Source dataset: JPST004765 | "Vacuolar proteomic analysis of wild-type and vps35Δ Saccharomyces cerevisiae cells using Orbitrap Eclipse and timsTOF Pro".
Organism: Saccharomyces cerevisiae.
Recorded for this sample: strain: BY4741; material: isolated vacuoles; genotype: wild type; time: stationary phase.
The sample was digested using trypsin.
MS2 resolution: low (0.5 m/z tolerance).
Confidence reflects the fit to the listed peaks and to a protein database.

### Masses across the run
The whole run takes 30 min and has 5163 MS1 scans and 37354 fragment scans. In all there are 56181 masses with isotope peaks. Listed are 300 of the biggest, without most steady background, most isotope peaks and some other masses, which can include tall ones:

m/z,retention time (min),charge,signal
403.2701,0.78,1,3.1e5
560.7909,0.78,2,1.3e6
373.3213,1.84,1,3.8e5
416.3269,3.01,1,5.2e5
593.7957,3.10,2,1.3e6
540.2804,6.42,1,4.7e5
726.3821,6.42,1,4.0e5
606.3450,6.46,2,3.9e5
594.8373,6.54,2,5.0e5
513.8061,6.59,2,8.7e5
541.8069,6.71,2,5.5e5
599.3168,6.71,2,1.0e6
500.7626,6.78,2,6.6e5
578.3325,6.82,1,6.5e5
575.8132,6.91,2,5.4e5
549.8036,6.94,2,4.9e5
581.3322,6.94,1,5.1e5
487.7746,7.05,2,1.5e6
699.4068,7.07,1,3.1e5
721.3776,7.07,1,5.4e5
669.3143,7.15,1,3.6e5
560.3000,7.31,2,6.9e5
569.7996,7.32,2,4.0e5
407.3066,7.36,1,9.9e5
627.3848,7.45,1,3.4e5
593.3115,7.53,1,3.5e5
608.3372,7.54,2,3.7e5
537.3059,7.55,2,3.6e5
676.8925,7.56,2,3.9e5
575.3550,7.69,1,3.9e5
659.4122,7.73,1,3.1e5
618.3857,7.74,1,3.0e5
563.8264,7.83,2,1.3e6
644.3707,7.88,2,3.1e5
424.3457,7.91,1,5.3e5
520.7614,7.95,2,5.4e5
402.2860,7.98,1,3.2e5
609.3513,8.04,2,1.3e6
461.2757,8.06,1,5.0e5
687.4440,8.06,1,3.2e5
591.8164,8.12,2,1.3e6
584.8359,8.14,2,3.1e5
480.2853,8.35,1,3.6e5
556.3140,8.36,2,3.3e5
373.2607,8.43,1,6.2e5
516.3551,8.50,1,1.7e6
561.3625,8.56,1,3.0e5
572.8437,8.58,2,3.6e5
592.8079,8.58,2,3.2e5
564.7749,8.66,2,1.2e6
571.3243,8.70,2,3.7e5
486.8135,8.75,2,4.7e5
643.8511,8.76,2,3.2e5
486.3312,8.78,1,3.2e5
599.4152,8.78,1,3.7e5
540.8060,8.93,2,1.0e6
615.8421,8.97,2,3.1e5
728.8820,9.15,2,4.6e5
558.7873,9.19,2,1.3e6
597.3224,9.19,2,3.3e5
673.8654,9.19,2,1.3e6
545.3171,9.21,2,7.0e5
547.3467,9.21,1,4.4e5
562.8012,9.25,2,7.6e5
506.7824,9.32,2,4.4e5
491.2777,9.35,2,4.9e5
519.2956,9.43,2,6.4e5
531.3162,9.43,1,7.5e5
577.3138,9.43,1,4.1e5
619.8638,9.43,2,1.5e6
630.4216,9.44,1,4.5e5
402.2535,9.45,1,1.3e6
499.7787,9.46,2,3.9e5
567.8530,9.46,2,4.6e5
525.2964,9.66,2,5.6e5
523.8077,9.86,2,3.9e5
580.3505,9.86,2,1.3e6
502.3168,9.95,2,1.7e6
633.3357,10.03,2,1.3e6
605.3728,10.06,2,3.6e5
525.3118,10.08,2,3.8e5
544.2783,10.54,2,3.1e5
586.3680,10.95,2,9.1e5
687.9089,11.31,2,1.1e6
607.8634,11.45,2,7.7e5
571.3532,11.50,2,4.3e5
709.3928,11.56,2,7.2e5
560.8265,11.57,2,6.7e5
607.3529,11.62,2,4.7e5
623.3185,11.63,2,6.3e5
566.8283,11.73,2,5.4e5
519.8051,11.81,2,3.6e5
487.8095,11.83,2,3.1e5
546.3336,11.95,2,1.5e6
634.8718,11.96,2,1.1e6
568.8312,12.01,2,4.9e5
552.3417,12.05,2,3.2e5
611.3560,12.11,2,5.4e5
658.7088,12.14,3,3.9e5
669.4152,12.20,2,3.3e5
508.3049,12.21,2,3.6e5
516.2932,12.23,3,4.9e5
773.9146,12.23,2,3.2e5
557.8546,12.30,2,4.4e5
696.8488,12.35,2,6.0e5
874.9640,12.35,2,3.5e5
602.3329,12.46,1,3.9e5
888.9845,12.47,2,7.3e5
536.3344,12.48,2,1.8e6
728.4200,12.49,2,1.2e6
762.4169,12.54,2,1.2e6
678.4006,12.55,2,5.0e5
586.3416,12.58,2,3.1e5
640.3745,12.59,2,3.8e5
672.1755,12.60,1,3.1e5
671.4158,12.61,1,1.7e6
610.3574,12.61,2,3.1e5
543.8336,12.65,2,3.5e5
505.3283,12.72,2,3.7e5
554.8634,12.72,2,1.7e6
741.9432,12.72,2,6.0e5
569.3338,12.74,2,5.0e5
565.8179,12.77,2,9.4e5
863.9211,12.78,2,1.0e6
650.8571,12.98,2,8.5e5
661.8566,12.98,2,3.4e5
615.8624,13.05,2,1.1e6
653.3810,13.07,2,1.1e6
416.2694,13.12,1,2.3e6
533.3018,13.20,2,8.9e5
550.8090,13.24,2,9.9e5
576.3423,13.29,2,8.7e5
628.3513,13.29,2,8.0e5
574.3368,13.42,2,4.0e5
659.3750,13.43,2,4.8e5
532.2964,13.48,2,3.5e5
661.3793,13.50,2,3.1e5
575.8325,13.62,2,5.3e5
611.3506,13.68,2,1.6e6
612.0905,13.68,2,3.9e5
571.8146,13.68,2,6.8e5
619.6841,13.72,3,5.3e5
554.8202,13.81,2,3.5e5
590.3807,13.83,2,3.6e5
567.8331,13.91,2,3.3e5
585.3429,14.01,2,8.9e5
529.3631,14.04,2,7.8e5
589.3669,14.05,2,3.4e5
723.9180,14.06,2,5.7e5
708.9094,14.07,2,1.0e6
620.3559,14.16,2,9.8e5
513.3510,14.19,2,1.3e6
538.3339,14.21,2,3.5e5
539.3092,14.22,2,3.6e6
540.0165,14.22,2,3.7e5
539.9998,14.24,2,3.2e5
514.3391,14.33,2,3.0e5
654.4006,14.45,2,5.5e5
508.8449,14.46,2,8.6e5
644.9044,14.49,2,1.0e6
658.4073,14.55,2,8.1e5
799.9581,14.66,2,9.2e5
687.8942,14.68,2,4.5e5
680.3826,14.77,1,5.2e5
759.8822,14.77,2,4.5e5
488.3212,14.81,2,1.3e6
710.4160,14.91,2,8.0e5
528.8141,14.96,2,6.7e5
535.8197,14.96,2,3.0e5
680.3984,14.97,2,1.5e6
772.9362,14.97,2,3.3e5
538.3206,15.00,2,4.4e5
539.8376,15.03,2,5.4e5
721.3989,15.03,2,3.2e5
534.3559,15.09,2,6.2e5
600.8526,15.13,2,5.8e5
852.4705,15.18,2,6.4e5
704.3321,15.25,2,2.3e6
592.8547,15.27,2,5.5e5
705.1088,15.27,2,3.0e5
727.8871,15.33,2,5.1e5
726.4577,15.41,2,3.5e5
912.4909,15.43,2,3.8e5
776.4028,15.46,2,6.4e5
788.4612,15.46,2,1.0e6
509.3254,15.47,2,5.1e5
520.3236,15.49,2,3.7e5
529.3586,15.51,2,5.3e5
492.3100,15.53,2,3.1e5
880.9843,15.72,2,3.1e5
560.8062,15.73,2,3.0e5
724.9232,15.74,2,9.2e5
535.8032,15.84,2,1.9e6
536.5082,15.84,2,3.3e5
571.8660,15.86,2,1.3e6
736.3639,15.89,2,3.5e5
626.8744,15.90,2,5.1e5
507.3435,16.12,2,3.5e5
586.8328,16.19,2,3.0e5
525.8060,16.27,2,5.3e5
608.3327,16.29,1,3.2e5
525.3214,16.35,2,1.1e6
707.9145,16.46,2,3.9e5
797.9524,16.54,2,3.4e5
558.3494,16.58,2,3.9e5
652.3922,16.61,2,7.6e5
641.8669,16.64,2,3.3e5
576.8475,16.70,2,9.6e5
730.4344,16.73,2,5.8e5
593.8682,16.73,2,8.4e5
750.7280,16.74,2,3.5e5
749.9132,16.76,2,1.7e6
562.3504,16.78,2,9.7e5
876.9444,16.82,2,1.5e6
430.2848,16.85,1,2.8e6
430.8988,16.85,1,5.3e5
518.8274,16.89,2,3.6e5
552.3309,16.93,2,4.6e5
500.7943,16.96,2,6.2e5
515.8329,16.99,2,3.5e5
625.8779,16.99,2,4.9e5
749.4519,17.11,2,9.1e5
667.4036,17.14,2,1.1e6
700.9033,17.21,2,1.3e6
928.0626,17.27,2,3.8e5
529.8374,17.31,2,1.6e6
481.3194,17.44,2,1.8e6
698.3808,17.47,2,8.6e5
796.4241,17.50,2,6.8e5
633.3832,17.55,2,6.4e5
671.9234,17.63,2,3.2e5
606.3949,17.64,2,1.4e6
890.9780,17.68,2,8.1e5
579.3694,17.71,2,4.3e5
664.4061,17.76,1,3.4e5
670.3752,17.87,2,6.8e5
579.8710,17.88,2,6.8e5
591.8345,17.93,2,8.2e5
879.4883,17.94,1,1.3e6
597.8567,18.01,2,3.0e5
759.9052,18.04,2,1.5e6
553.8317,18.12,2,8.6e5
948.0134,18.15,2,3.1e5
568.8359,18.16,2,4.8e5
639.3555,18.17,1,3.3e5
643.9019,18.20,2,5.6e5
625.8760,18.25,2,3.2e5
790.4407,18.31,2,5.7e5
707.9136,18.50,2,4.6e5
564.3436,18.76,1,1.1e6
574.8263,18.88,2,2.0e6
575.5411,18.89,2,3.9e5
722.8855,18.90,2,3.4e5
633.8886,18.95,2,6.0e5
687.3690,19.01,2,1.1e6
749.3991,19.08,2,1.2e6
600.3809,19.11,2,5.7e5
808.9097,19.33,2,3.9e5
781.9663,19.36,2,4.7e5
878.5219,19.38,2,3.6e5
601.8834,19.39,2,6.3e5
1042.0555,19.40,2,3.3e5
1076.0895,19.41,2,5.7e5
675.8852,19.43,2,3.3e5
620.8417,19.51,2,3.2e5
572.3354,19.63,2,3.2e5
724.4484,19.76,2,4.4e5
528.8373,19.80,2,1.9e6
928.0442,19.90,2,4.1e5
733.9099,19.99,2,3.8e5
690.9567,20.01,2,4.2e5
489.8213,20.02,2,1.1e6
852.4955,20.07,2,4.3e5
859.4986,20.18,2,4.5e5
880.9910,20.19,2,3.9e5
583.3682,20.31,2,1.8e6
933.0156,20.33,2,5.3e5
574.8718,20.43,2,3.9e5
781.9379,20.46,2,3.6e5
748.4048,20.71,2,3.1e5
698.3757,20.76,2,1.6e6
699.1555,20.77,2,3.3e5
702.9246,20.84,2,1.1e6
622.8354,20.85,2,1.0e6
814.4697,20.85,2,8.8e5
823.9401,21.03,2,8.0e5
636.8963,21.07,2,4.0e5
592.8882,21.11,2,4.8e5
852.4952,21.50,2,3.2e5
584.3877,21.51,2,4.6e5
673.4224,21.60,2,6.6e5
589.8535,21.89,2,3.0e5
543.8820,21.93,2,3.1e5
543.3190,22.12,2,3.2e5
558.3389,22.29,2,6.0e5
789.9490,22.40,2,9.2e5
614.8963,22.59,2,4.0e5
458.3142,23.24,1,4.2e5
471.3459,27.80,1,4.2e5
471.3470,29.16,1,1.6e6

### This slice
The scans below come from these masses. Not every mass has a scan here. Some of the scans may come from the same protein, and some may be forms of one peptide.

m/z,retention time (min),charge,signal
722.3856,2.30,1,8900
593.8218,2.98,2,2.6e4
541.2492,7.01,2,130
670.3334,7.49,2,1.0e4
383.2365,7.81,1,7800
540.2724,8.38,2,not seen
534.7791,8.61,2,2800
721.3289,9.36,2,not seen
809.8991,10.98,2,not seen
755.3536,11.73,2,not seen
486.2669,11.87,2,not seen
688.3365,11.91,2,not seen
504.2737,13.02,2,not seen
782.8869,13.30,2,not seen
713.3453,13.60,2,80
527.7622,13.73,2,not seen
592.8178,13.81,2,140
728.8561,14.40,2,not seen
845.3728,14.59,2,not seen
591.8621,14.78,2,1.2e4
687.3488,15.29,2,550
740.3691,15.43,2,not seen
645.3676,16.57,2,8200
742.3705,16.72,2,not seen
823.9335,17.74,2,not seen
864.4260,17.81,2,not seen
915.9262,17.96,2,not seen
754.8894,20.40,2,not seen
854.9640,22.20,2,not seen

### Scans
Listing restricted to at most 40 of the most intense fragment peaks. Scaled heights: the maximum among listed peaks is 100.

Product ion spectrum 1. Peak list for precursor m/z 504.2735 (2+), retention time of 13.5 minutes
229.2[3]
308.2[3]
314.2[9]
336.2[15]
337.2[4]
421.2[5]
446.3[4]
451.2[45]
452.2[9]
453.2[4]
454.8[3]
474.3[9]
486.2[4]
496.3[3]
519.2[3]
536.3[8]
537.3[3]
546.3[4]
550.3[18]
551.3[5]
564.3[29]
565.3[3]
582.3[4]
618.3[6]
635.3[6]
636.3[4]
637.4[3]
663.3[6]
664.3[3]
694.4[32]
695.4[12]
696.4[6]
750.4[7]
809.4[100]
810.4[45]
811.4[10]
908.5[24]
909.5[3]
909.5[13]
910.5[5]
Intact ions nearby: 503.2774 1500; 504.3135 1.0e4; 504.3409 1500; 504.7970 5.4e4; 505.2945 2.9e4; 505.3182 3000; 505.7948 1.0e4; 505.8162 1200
Peptide candidates:
- VVDGYDIVK, probability 99%
From: Peptidyl-prolyl cis-trans isomerase (CPR1, P14832)
Explained peaks:
809.4 y7
810.4 y7 isotope
694.4 y6
908.5 y8
695.4 y6 isotope
474.3 y4
314.2 b3
454.8 y8++
229.2 y2-NH3
909.5 y8 isotope

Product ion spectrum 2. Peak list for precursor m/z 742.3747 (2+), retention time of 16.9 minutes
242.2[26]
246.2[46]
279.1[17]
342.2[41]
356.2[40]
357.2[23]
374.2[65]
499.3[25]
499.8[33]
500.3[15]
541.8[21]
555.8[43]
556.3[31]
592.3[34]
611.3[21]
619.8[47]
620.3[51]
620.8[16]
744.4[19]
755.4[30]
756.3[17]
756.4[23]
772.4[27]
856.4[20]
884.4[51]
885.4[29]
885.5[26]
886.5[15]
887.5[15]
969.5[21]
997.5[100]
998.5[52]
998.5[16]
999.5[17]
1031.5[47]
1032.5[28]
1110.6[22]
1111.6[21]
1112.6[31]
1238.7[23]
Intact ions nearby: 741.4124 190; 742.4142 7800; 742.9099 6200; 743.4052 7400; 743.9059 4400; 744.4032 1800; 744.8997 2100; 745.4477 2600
Peptide candidates:
- KGQYDYELIQVQ, probability 99%
From: Zinc-dependent endopolyphosphatase (PPN2, P40152)
Explained peaks:
997.5 b8
374.2 y3
998.5 b8 isotope
884.4 b7
619.8 b10++
246.2 y2
555.8 b9++
356.2 y3-H2O
592.3 b5
755.4 b6
885.4 b7 isotope
499.3 b8++
1238.7 b10
1110.6 b9
969.5 a8
856.4 a7
756.3 b6 isotope

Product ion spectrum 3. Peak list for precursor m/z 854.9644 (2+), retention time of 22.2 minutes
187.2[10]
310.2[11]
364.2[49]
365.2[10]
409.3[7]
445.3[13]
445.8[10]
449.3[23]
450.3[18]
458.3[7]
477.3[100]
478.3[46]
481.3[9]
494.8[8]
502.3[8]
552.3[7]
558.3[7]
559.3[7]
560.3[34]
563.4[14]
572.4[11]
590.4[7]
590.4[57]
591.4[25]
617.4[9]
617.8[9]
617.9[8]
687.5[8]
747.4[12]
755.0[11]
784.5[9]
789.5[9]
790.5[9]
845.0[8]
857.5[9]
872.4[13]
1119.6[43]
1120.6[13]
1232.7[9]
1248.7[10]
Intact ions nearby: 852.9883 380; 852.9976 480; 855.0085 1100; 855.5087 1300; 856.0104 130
Peptide candidates:
- ISYLLPPQSHDLNVL, probability 99%
From: Vacuolar amino acid transporter 6 (AVT6, P40074)
Explained peaks:
477.3 b4
590.4 b5
364.2 b3
1119.6 y10
560.3 y10++
591.4 b5 isotope
449.3 a4
1120.6 y10 isotope
755.0 y13++
572.4 b5-H2O
365.2 b3 isotope
784.5 b7
1232.7 y11
789.5 b14++ or y14-H2O++
687.5 b6
458.3 y4

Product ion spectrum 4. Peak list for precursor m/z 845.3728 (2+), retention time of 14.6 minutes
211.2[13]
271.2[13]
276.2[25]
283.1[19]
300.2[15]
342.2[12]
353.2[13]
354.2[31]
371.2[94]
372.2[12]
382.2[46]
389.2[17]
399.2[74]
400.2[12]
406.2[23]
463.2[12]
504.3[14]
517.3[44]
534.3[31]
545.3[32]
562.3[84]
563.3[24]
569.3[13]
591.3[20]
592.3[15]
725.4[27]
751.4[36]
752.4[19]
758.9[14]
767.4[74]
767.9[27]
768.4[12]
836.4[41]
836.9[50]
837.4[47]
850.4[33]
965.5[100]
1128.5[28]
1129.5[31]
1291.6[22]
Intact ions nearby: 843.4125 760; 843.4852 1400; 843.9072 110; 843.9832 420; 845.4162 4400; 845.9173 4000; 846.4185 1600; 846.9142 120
Peptide candidates:
- GVNGAYYDVC[Carbamidomethyl]SDIEK, probability 99%
From: Hexokinase-2 (HXK2, P04807)
Explained peaks:
965.5 y8
371.2 a5 or y3-H2O
562.3 b6
767.4 y13++
399.2 b5
382.2 b5-NH3
836.4 precursor-H2O++
751.4 y6
850.4 y7
545.3 b6-NH3
534.3 a6
1128.5 y9
725.4 b7
276.2 y2
563.3 b6 isotope
1291.6 y10
591.3 y5
752.4 y6 isotope
389.2 y3
300.2 a4
504.3 y4
271.2 b3
400.2 b5 isotope

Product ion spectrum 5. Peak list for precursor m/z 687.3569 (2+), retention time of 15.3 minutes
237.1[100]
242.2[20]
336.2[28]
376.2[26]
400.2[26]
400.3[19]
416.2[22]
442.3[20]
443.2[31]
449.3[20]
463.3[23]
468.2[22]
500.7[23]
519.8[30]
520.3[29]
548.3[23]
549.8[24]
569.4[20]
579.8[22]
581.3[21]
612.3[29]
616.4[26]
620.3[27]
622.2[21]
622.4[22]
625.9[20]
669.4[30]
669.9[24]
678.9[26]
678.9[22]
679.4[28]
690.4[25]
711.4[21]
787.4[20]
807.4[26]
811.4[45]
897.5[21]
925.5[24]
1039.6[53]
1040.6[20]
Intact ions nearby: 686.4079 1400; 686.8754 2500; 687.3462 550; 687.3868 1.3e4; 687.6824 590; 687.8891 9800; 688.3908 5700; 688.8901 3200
Peptide candidates:
- DVRPSQELIVAM[Oxidation], probability 25%
From: Transcriptional regulator MIT1 (MIT1, P40002), if the peptide is right
Explained peaks:
237.1 y2
336.2 y3
925.5 b8
468.2 b4
449.3 y4

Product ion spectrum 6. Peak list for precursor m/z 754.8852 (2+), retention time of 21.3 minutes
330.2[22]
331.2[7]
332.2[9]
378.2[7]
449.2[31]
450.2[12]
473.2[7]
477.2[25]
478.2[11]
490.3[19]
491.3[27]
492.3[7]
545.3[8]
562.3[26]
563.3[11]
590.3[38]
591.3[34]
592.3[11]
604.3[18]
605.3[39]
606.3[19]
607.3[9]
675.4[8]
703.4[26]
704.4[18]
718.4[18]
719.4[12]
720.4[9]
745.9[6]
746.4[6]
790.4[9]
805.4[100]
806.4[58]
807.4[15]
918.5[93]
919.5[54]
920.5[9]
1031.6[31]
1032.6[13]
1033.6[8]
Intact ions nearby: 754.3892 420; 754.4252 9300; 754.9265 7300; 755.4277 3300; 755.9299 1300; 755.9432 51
Peptide candidates:
- SNSKSSQALKSESR, probability 90%
From: Transcriptional regulatory protein PHO23 (PHO23, P50947)
Explained peaks:
918.5 y8
919.5 y8 isotope
1031.6 b10
606.3 y5
1032.6 b10 isotope
478.2 y4
607.3 y5 isotope
790.4 y7 or b8
745.9 precursor-H2O++

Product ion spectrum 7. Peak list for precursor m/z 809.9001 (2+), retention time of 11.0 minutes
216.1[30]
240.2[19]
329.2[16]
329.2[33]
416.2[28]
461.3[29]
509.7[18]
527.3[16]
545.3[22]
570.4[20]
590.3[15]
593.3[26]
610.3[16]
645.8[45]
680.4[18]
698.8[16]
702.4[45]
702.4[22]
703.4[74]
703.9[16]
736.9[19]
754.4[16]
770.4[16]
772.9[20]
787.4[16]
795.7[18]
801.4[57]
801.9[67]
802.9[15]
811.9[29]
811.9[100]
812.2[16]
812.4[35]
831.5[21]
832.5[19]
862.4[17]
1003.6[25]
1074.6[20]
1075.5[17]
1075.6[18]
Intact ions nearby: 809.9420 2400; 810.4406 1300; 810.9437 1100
Peptide candidates:
- NTISEAGDKLEQADK, probability 99%
From: Heat shock protein SSA1 (SSA1, P10591) (or a close relative)
Explained peaks:
703.4 y6
645.8 y12++
702.4 y13++
329.2 b3
216.1 b2
461.3 y4
416.2 b4
1003.6 y9
545.3 b5
831.5 y7
1074.6 y10
736.9 b14++
1075.5 y10 isotope
770.4 b8-H2O
527.3 b5-H2O
590.3 y5

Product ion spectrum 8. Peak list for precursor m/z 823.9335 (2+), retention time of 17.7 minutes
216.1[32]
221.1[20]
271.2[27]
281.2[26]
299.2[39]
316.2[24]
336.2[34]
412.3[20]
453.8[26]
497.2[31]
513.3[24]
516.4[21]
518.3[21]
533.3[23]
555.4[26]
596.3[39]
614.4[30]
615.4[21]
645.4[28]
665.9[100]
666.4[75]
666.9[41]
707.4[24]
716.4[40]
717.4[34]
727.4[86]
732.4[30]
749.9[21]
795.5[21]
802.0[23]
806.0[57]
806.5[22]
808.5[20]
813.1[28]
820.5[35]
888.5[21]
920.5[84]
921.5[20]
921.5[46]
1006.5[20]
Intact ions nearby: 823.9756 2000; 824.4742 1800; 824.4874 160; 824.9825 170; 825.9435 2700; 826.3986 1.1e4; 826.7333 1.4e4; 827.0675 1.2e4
Peptide candidates:
- NTTPVTITSSELDLR, probability 99%
From: Protein YIM1 (YIM1, P28625)
Explained peaks:
665.9 y12++
727.4 b7
920.5 y8
716.4 y13++
299.2 b3-H2O
596.3 b6-H2O
216.1 b2
614.4 b6
732.4 y6
645.4 y5
271.2 y2-NH3
707.4 y13-H2O++
513.3 b5
516.4 y4
921.5 y8 isotope

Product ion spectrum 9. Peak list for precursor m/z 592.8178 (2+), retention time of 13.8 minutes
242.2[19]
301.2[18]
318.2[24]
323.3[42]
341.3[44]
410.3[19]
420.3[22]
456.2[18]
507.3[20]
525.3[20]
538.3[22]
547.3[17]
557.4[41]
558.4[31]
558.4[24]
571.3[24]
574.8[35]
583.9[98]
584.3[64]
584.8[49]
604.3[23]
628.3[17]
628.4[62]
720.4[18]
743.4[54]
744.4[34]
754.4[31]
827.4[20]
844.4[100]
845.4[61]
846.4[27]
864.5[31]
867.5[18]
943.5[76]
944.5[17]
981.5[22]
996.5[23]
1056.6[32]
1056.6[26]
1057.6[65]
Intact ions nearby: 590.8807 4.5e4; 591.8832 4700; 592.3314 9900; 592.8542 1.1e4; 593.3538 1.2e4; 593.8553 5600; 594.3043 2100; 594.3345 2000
Peptide candidates:
- KLVTDYFNGK, probability 99%
From: Heat shock protein SSA1 (SSA1, P10591) (or a close relative)
Explained peaks:
844.4 y7
583.9 precursor-H2O++
943.5 y8
628.4 y5
845.4 y7 isotope
743.4 y6
341.3 b3
323.3 b3-H2O
557.4 b5
744.4 y6 isotope
1056.6 y9
318.2 y3
981.5 b8
827.4 y7-NH3
242.2 b2
867.5 b7
301.2 y3-NH3
720.4 b6
944.5 y8 isotope

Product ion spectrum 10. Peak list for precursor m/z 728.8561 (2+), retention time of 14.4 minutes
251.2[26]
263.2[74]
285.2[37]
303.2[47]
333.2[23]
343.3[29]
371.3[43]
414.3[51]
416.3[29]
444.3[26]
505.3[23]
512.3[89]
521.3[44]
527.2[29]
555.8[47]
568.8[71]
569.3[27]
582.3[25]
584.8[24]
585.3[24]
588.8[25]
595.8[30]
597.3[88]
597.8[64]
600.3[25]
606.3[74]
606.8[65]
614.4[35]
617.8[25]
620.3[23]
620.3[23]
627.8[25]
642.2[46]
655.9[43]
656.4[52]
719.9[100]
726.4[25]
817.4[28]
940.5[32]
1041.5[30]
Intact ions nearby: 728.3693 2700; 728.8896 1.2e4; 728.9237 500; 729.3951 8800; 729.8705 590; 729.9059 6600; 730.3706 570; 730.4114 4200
Peptide candidates:
- LHYPDENATLGVQ, probability 99%
From: Phosphatidylinositol 3-kinase VPS34 (VPS34, P22543)
Explained peaks:
719.9 precursor-H2O++
606.3 b11++
414.3 b3
303.2 y3
521.3 b9++
655.9 b12++
285.2 y3-H2O
940.5 b8
1041.5 b9
416.3 y4
251.2 b2

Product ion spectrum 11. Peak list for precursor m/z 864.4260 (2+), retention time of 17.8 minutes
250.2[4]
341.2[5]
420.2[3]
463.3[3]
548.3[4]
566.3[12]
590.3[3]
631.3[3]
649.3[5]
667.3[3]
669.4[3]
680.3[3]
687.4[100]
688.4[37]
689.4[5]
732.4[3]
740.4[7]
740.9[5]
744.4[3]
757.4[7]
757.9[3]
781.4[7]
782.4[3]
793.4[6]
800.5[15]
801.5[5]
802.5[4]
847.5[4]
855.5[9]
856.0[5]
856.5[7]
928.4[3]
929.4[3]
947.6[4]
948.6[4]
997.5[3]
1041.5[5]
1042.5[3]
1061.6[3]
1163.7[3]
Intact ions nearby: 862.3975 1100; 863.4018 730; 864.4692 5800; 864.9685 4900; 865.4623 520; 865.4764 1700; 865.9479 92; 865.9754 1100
Peptide candidates:
- TFSTETNFIPQDISK, probability 99%
From: Zinc-dependent endopolyphosphatase (PPN2, P40152)
Explained peaks:
687.4 y6
688.4 y6 isotope
800.5 y7
566.3 b5
855.5 precursor-H2O++
781.4 b7
740.4 y13++
801.5 y7 isotope
1041.5 b9
649.3 b6-H2O
548.3 b5-H2O
947.6 y8
1061.6 y9
928.4 b8
590.3 y5
667.3 b6
420.2 b4-NH3
1042.5 b9 isotope
669.4 y6-H2O

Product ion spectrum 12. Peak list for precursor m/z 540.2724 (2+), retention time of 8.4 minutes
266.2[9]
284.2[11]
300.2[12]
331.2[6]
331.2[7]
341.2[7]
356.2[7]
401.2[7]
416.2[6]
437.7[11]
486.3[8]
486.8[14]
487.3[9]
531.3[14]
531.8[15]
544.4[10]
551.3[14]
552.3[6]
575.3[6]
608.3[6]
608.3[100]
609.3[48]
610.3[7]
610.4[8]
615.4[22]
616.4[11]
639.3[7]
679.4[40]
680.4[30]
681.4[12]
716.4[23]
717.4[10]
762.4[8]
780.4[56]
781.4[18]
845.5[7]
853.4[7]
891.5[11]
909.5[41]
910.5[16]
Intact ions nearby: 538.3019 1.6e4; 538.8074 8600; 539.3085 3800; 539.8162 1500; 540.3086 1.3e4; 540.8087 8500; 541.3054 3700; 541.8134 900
Peptide candidates:
- GIETAGGVM[Oxidation]TK, probability 99%
From: Heat shock protein SSA1 (SSA1, P10591) (or a close relative)
Explained peaks:
608.3 y6
780.4 y8
609.3 y6 isotope
909.5 y9
679.4 y7
781.4 y8 isotope
910.5 y9 isotope
531.3 precursor-H2O++
551.3 y5
300.2 b3
891.5 y9-H2O
762.4 y8-H2O
401.2 b4
331.2 y7-H2O++
552.3 y5 isotope

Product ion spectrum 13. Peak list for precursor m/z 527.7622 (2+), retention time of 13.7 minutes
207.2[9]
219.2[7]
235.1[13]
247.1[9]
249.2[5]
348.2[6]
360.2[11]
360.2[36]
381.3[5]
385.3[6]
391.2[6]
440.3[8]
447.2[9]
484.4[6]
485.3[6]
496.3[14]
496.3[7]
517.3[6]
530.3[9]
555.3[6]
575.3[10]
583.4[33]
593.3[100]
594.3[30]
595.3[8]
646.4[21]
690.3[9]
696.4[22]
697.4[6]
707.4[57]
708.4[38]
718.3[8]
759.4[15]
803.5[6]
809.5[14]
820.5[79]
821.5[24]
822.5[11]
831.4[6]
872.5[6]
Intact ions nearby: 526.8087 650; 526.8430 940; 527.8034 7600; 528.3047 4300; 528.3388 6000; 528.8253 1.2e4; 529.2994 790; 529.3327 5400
Peptide candidates:
- AYLNPDFSK, probability 99%
From: Zinc-dependent endopolyphosphatase (PPN2, P40152)
Explained peaks:
593.3 y5
820.5 y7
707.4 y6
594.3 y5 isotope
821.5 b7
646.4 a6
496.3 y4
235.1 b2
822.5 b7 isotope
575.3 y5-H2O
207.2 a2
690.3 y6-NH3
348.2 b3
381.3 y3

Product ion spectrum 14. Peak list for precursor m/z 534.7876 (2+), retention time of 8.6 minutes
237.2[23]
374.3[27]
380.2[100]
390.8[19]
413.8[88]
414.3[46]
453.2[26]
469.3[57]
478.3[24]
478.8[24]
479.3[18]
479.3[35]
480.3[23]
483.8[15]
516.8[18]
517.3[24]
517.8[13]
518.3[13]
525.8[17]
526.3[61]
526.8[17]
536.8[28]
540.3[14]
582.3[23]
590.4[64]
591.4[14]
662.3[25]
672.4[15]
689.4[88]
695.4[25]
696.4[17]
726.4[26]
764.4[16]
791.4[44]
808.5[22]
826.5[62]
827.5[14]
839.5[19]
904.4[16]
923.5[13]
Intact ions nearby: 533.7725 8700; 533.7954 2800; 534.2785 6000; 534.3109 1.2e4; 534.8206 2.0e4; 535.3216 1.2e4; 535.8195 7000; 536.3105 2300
Peptide candidates:
- IEHVTDLNK, probability 99%
From: Zinc-dependent endopolyphosphatase (PPN2, P40152)
Explained peaks:
380.2 b3
689.4 y6
413.8 y7++
590.4 y5
826.5 y7
479.3 b4
374.3 y3
695.4 b6
478.3 y8++
808.5 b7
525.8 precursor-H2O++
904.4 b8-H2O
672.4 y6-NH3
591.4 y5 isotope
827.5 y7 isotope

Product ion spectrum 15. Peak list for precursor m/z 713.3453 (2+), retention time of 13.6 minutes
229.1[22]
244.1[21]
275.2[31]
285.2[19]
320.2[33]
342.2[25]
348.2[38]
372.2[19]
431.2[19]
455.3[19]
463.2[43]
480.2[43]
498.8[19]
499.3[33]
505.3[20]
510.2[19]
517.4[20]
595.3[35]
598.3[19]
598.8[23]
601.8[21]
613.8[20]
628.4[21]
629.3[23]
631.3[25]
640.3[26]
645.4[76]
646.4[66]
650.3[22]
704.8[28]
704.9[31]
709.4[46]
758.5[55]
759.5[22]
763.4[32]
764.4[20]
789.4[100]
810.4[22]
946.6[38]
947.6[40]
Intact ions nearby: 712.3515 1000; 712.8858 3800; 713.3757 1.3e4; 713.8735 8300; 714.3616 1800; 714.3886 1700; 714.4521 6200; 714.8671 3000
Peptide candidates:
- SNYDSTLEQLQK, probability 85%
From: Vacuolar ATPase assembly protein VMA22 (VMA22, P38784)
Explained peaks:
645.4 y5
758.5 y6
463.2 b4-NH3
480.2 b4
946.6 y8
348.2 b3-NH3
499.3 y4-NH3
763.4 b7-H2O
275.2 y2
640.3 a6
759.5 y6 isotope
650.3 b6-H2O
628.4 y5-NH3

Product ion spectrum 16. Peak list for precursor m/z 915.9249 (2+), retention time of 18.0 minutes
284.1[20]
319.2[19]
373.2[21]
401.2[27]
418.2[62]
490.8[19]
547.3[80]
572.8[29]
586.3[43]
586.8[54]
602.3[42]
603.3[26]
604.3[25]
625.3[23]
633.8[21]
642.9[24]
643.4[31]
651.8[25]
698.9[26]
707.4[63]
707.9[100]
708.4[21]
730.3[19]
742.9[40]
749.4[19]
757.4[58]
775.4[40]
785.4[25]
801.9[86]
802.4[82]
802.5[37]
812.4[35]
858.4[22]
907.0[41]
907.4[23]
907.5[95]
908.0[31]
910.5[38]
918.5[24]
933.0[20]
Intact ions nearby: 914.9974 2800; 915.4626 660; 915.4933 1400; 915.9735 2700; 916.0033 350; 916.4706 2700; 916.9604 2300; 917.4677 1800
Peptide candidates:
- FGHPYPPNNFIEVGNE, probability 99%
From: Protein YIM1 (YIM1, P28625)
Explained peaks:
547.3 y5
707.4 b12++
418.2 y4
586.3 b10++
602.3 b5
907.0 precursor-H2O++
910.5 b8
401.2 y4-NH3
785.4 b14++
642.9 b11++
319.2 y3

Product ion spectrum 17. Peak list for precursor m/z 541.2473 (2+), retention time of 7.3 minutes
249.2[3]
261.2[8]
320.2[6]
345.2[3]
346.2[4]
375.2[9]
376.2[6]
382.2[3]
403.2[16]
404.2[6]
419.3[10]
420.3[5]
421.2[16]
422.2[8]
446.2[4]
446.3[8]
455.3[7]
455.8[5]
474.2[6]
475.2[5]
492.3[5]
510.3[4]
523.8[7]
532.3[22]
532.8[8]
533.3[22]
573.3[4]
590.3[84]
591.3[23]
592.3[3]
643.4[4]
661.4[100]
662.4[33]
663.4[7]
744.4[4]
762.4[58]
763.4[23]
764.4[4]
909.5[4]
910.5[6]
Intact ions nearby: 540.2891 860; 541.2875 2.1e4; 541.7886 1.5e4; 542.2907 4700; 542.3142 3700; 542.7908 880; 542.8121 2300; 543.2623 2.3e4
Peptide candidates:
- GDFTAGNGTGGK, probability 99%
From: Peptidyl-prolyl cis-trans isomerase (CPR1, P14832)
Explained peaks:
661.4 y8
590.3 y7
762.4 y9
662.4 y8 isotope
591.3 y7 isotope
763.4 y9 isotope
532.3 precursor-H2O++
533.3 y6
403.2 b4-H2O
421.2 b4
419.3 y5
446.3 y10-H2O++
261.2 y3
455.3 y10++
474.2 b5-H2O
320.2 b3
492.3 b5
573.3 y7-NH3
909.5 y10
643.4 y8-H2O
744.4 y9-H2O
345.2 y4-NH3

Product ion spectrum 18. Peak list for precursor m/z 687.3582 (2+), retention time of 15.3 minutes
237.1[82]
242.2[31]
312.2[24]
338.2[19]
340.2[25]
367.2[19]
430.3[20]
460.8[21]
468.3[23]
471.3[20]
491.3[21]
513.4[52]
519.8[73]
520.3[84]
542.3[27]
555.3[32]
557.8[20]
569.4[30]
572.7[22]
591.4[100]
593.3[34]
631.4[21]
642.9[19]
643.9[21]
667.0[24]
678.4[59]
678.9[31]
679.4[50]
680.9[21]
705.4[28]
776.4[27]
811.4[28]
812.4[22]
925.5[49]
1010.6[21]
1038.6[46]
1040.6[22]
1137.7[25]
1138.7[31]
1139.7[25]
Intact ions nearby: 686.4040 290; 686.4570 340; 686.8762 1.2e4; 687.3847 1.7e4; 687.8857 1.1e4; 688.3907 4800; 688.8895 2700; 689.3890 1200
Peptide candidates:
- DVRPSQELIVAM[Oxidation], probability 99%
From: Transcriptional regulator MIT1 (MIT1, P40002)
Explained peaks:
237.1 y2
519.8 b9++
678.4 precursor-H2O++
925.5 b8
1038.6 b9
555.3 b5
569.4 b10++
1137.7 b10
468.3 b4
1010.6 a9

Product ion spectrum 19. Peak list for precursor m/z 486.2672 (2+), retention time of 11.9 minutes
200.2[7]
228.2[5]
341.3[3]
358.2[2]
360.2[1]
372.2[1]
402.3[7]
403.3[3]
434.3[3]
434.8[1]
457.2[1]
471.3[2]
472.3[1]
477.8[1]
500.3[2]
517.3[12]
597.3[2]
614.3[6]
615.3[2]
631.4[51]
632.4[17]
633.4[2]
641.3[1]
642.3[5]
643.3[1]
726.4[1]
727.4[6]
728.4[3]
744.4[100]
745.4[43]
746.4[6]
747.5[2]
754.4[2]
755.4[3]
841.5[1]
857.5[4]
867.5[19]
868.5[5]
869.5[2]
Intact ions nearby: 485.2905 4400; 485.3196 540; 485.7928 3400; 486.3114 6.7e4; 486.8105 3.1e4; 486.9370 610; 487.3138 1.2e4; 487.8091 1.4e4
Peptide candidates:
- NILNDQVR, probability 99%
From: Phosphatidylinositol 3-kinase VPS34 (VPS34, P22543)
Explained peaks:
744.4 y6
631.4 y5
745.4 y6 isotope
632.4 y5 isotope
517.3 y4
200.2 a2
402.3 y3
727.4 y6-NH3
614.3 y5-NH3
228.2 b2
857.5 y7
728.4 y6-NH3 isotope
341.3 b3
500.3 y4-NH3
615.3 y5-NH3 isotope

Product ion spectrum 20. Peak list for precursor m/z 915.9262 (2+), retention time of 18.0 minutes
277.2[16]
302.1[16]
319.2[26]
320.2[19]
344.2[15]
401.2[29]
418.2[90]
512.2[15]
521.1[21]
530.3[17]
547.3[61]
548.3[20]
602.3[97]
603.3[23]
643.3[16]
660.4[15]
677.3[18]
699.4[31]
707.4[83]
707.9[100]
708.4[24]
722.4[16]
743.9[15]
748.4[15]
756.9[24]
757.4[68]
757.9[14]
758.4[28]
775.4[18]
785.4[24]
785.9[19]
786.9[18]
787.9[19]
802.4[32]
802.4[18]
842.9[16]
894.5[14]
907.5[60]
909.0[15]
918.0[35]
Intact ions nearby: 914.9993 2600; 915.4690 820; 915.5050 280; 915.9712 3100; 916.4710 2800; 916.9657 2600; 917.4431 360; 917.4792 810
The same precursor as scan 16 and at about the same time. Recurring here: scan 16's b5, b12++, b14++, y3, y4 and y5.
Peptide candidates:
- FGHPYPPNNFIEVGNE, probability 99%
From: Protein YIM1 (YIM1, P28625)
Explained peaks:
602.3 b5
418.2 y4
707.4 b12++
547.3 y5
699.4 b6
401.2 y4-NH3
319.2 y3
785.4 b14++
603.3 b5 isotope
548.3 y5 isotope
530.3 y5-NH3
302.1 y3-NH3
643.3 y6-NH3
660.4 y6

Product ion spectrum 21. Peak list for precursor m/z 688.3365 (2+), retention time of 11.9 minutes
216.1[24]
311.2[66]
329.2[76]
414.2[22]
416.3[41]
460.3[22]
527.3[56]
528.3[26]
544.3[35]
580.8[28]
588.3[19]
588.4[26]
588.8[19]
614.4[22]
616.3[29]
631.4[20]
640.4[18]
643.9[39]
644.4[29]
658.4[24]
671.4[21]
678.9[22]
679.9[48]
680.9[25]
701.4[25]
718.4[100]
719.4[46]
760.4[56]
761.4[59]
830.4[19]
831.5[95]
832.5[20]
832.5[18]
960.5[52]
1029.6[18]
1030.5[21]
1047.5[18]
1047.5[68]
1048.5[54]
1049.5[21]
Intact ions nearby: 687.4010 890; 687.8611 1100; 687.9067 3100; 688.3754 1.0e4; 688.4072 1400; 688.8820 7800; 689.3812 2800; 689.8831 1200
Against scan 7, the neutral mass is about 243.13 Da lighter. Shared peaks include scan 7's b2, b3 and b4. Moved by the same mass, divided by the ion's charge: scan 7's y6 to 460.3 (y4 here), y7 to 588.4 (y5 here), y9 to 760.4 (y7 here), y10 to 831.5 (y8 here), y13++ to 580.8 (y11++ here).
Peptide candidates:
- NTISEAGDKLEQA, probability 99%
From: Heat shock protein SSA1 (SSA1, P10591) (or a close relative)
Explained peaks:
831.5 y8
329.2 b3
1047.5 y10
311.2 b3-H2O
760.4 y7
527.3 b5-H2O
1048.5 y10 isotope
960.5 y9
416.3 b4
643.9 b12++
616.3 b6
580.8 y11++
588.4 y5
216.1 b2
460.3 y4
1030.5 y10-NH3
832.5 y8 isotope
631.4 y12++
1029.6 b10

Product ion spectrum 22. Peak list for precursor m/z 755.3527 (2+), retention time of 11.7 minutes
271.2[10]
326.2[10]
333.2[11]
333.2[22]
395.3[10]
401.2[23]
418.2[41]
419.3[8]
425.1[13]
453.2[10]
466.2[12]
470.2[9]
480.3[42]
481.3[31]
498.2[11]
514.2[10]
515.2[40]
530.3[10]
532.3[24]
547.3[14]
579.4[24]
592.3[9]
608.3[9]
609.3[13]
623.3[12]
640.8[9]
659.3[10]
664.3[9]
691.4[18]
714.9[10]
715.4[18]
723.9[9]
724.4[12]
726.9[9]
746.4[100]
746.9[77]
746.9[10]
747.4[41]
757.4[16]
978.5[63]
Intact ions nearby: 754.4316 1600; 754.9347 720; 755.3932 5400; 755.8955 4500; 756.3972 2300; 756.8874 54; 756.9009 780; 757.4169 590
Peptide candidates:
- QAAM[Oxidation]NPSNTVFDAK, probability 99%
From: Heat shock protein SSA1 (SSA1, P10591)
Explained peaks:
746.4 precursor-H2O++
978.5 y9
480.3 y4
418.2 b4
515.2 b5-NH3
579.4 y5
532.3 b5
401.2 b4-NH3
333.2 y3
691.4 y13++
514.2 b5-H2O
271.2 b3
419.3 b4 isotope

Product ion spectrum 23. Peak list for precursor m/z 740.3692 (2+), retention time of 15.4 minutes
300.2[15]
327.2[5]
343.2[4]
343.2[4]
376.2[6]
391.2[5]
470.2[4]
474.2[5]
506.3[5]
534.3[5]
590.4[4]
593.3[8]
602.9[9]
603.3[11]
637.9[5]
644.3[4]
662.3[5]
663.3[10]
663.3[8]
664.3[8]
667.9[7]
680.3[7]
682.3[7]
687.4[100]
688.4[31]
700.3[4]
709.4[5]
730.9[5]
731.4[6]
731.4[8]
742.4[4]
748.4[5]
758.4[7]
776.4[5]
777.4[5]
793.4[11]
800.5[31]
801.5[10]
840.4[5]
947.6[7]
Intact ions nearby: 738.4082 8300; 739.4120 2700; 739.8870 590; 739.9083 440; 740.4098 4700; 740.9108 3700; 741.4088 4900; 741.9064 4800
Against scan 11, the neutral mass is about 248.11 Da lighter. Shared peaks include scan 11's y5, y6, y7 and y8. Moved by the same mass: that scan's b8 to 680.3 (b6 here), b9 to 793.4 (b7 here).
Peptide candidates:
- STETNFIPQDISK, probability 90%
From: Zinc-dependent endopolyphosphatase (PPN2, P40152)
Explained peaks:
687.4 y6
688.4 y6 isotope
800.5 y7
300.2 b3-H2O
793.4 b7
663.3 b6-NH3
801.5 y7 isotope
731.4 precursor-H2O++
947.6 y8
680.3 b6
662.3 b6-H2O
391.2 a4
776.4 b7-NH3
590.4 y5

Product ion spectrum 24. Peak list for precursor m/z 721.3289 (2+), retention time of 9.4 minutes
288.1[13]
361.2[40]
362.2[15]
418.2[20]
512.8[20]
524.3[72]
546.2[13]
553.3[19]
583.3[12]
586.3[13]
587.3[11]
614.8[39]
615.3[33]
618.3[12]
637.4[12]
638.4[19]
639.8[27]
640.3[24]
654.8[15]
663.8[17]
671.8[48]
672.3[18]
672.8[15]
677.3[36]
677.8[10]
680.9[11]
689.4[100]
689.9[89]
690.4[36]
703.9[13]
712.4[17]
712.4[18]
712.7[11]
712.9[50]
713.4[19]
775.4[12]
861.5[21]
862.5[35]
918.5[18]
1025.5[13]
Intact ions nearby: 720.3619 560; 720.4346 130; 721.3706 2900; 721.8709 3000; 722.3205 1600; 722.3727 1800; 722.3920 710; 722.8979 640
Peptide candidates:
- VNGM[Oxidation]YSHIYGER, probability 99%
From: Protein YIM1 (YIM1, P28625)
Explained peaks:
524.3 y4
671.8 y11++
361.2 y3
614.8 y10++
640.3 a6
861.5 y7
512.8 y8++
418.2 b4
553.3 a5
712.4 precursor-H2O++
918.5 b8
586.3 y9++
637.4 y5

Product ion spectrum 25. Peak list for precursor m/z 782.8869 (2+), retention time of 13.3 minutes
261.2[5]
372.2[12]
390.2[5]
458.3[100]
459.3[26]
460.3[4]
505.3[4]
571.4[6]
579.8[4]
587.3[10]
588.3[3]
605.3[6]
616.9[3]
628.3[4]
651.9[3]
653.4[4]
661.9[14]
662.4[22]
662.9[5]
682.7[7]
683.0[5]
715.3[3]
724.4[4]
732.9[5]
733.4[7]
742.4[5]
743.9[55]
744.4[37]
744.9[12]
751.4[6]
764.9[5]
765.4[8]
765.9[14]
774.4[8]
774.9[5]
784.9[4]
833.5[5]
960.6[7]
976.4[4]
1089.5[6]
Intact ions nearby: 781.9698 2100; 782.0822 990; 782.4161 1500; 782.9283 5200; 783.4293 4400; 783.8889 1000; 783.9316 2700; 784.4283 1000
Peptide candidates:
- EIM[Oxidation]NTQM[Oxidation]NIPTLK, probability 99%
From: Phosphatidylinositol 3-kinase VPS34 (VPS34, P22543)
Explained peaks:
458.3 y4
459.3 y4 isotope
661.9 y11++
372.2 b3-H2O
587.3 b5-H2O
733.4 b6
960.6 y8
571.4 y5
605.3 b5
1089.5 b9-H2O
390.2 b3
976.4 b8-H2O
715.3 b6-H2O

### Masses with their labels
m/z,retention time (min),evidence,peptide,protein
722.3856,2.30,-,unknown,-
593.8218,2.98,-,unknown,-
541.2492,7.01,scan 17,GDFTAGNGTGGK,CPR1
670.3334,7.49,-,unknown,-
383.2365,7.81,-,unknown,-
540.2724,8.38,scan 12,GIETAGGVM[Oxidation]TK,SSA1 (or a close relative)
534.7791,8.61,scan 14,IEHVTDLNK,PPN2
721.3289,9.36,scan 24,VNGM[Oxidation]YSHIYGER,YIM1
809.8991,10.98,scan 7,NTISEAGDKLEQADK,SSA1 (or a close relative)
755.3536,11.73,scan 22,QAAM[Oxidation]NPSNTVFDAK,SSA1
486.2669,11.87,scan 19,NILNDQVR,VPS34
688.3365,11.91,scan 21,NTISEAGDKLEQA,SSA1 (or a close relative)
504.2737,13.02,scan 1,VVDGYDIVK,CPR1
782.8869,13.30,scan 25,EIM[Oxidation]NTQM[Oxidation]NIPTLK,VPS34
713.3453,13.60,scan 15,SNYDSTLEQLQK,VMA22
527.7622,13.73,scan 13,AYLNPDFSK,PPN2
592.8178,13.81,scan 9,KLVTDYFNGK,SSA1 (or a close relative)
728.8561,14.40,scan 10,LHYPDENATLGVQ,VPS34
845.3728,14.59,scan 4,GVNGAYYDVC[Carbamidomethyl]SDIEK,HXK2
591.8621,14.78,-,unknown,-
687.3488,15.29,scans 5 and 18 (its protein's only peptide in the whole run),DVRPSQELIVAM[Oxidation],MIT1 (rests on one peptide)
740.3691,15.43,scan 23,STETNFIPQDISK,PPN2
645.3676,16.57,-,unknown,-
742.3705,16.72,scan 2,KGQYDYELIQVQ,PPN2
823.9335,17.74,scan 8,NTTPVTITSSELDLR,YIM1
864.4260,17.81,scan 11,TFSTETNFIPQDISK,PPN2
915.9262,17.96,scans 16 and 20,FGHPYPPNNFIEVGNE,YIM1
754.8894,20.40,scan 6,SNSKSSQALKSESR,PHO23
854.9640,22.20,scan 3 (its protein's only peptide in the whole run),ISYLLPPQSHDLNVL,AVT6 (rests on one peptide)

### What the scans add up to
- Scans 1 and 17: 2 peptides of Peptidyl-prolyl cis-trans isomerase (CPR1, P14832). These scans cover residues 63-74 and 130-138 of its 162 residues.
- Scans 2, 11, 13, 14 and 23: 5 peptides of Zinc-dependent endopolyphosphatase (PPN2, P40152). These scans cover residues 53-61, 134-142, 154-168 and 313-324 of its 326 residues.
- Scans 7, 9, 12, 21 and 22: 5 peptides of Heat shock protein SSA1 (SSA1, P10591). These scans cover residues 56-69, 345-354, 399-409 and 548-562 of its 642 residues. 4 of the peptides could also come from a close relative.
- Scans 8, 16, 20 and 24: 3 peptides of Protein YIM1 (YIM1, P28625). These scans cover residues 16-30, 95-106 and 309-324 of its 365 residues.
- Scans 10, 19 and 25: 3 peptides of Phosphatidylinositol 3-kinase VPS34 (VPS34, P22543). These scans cover residues 221-233, 529-536 and 694-706 of its 875 residues.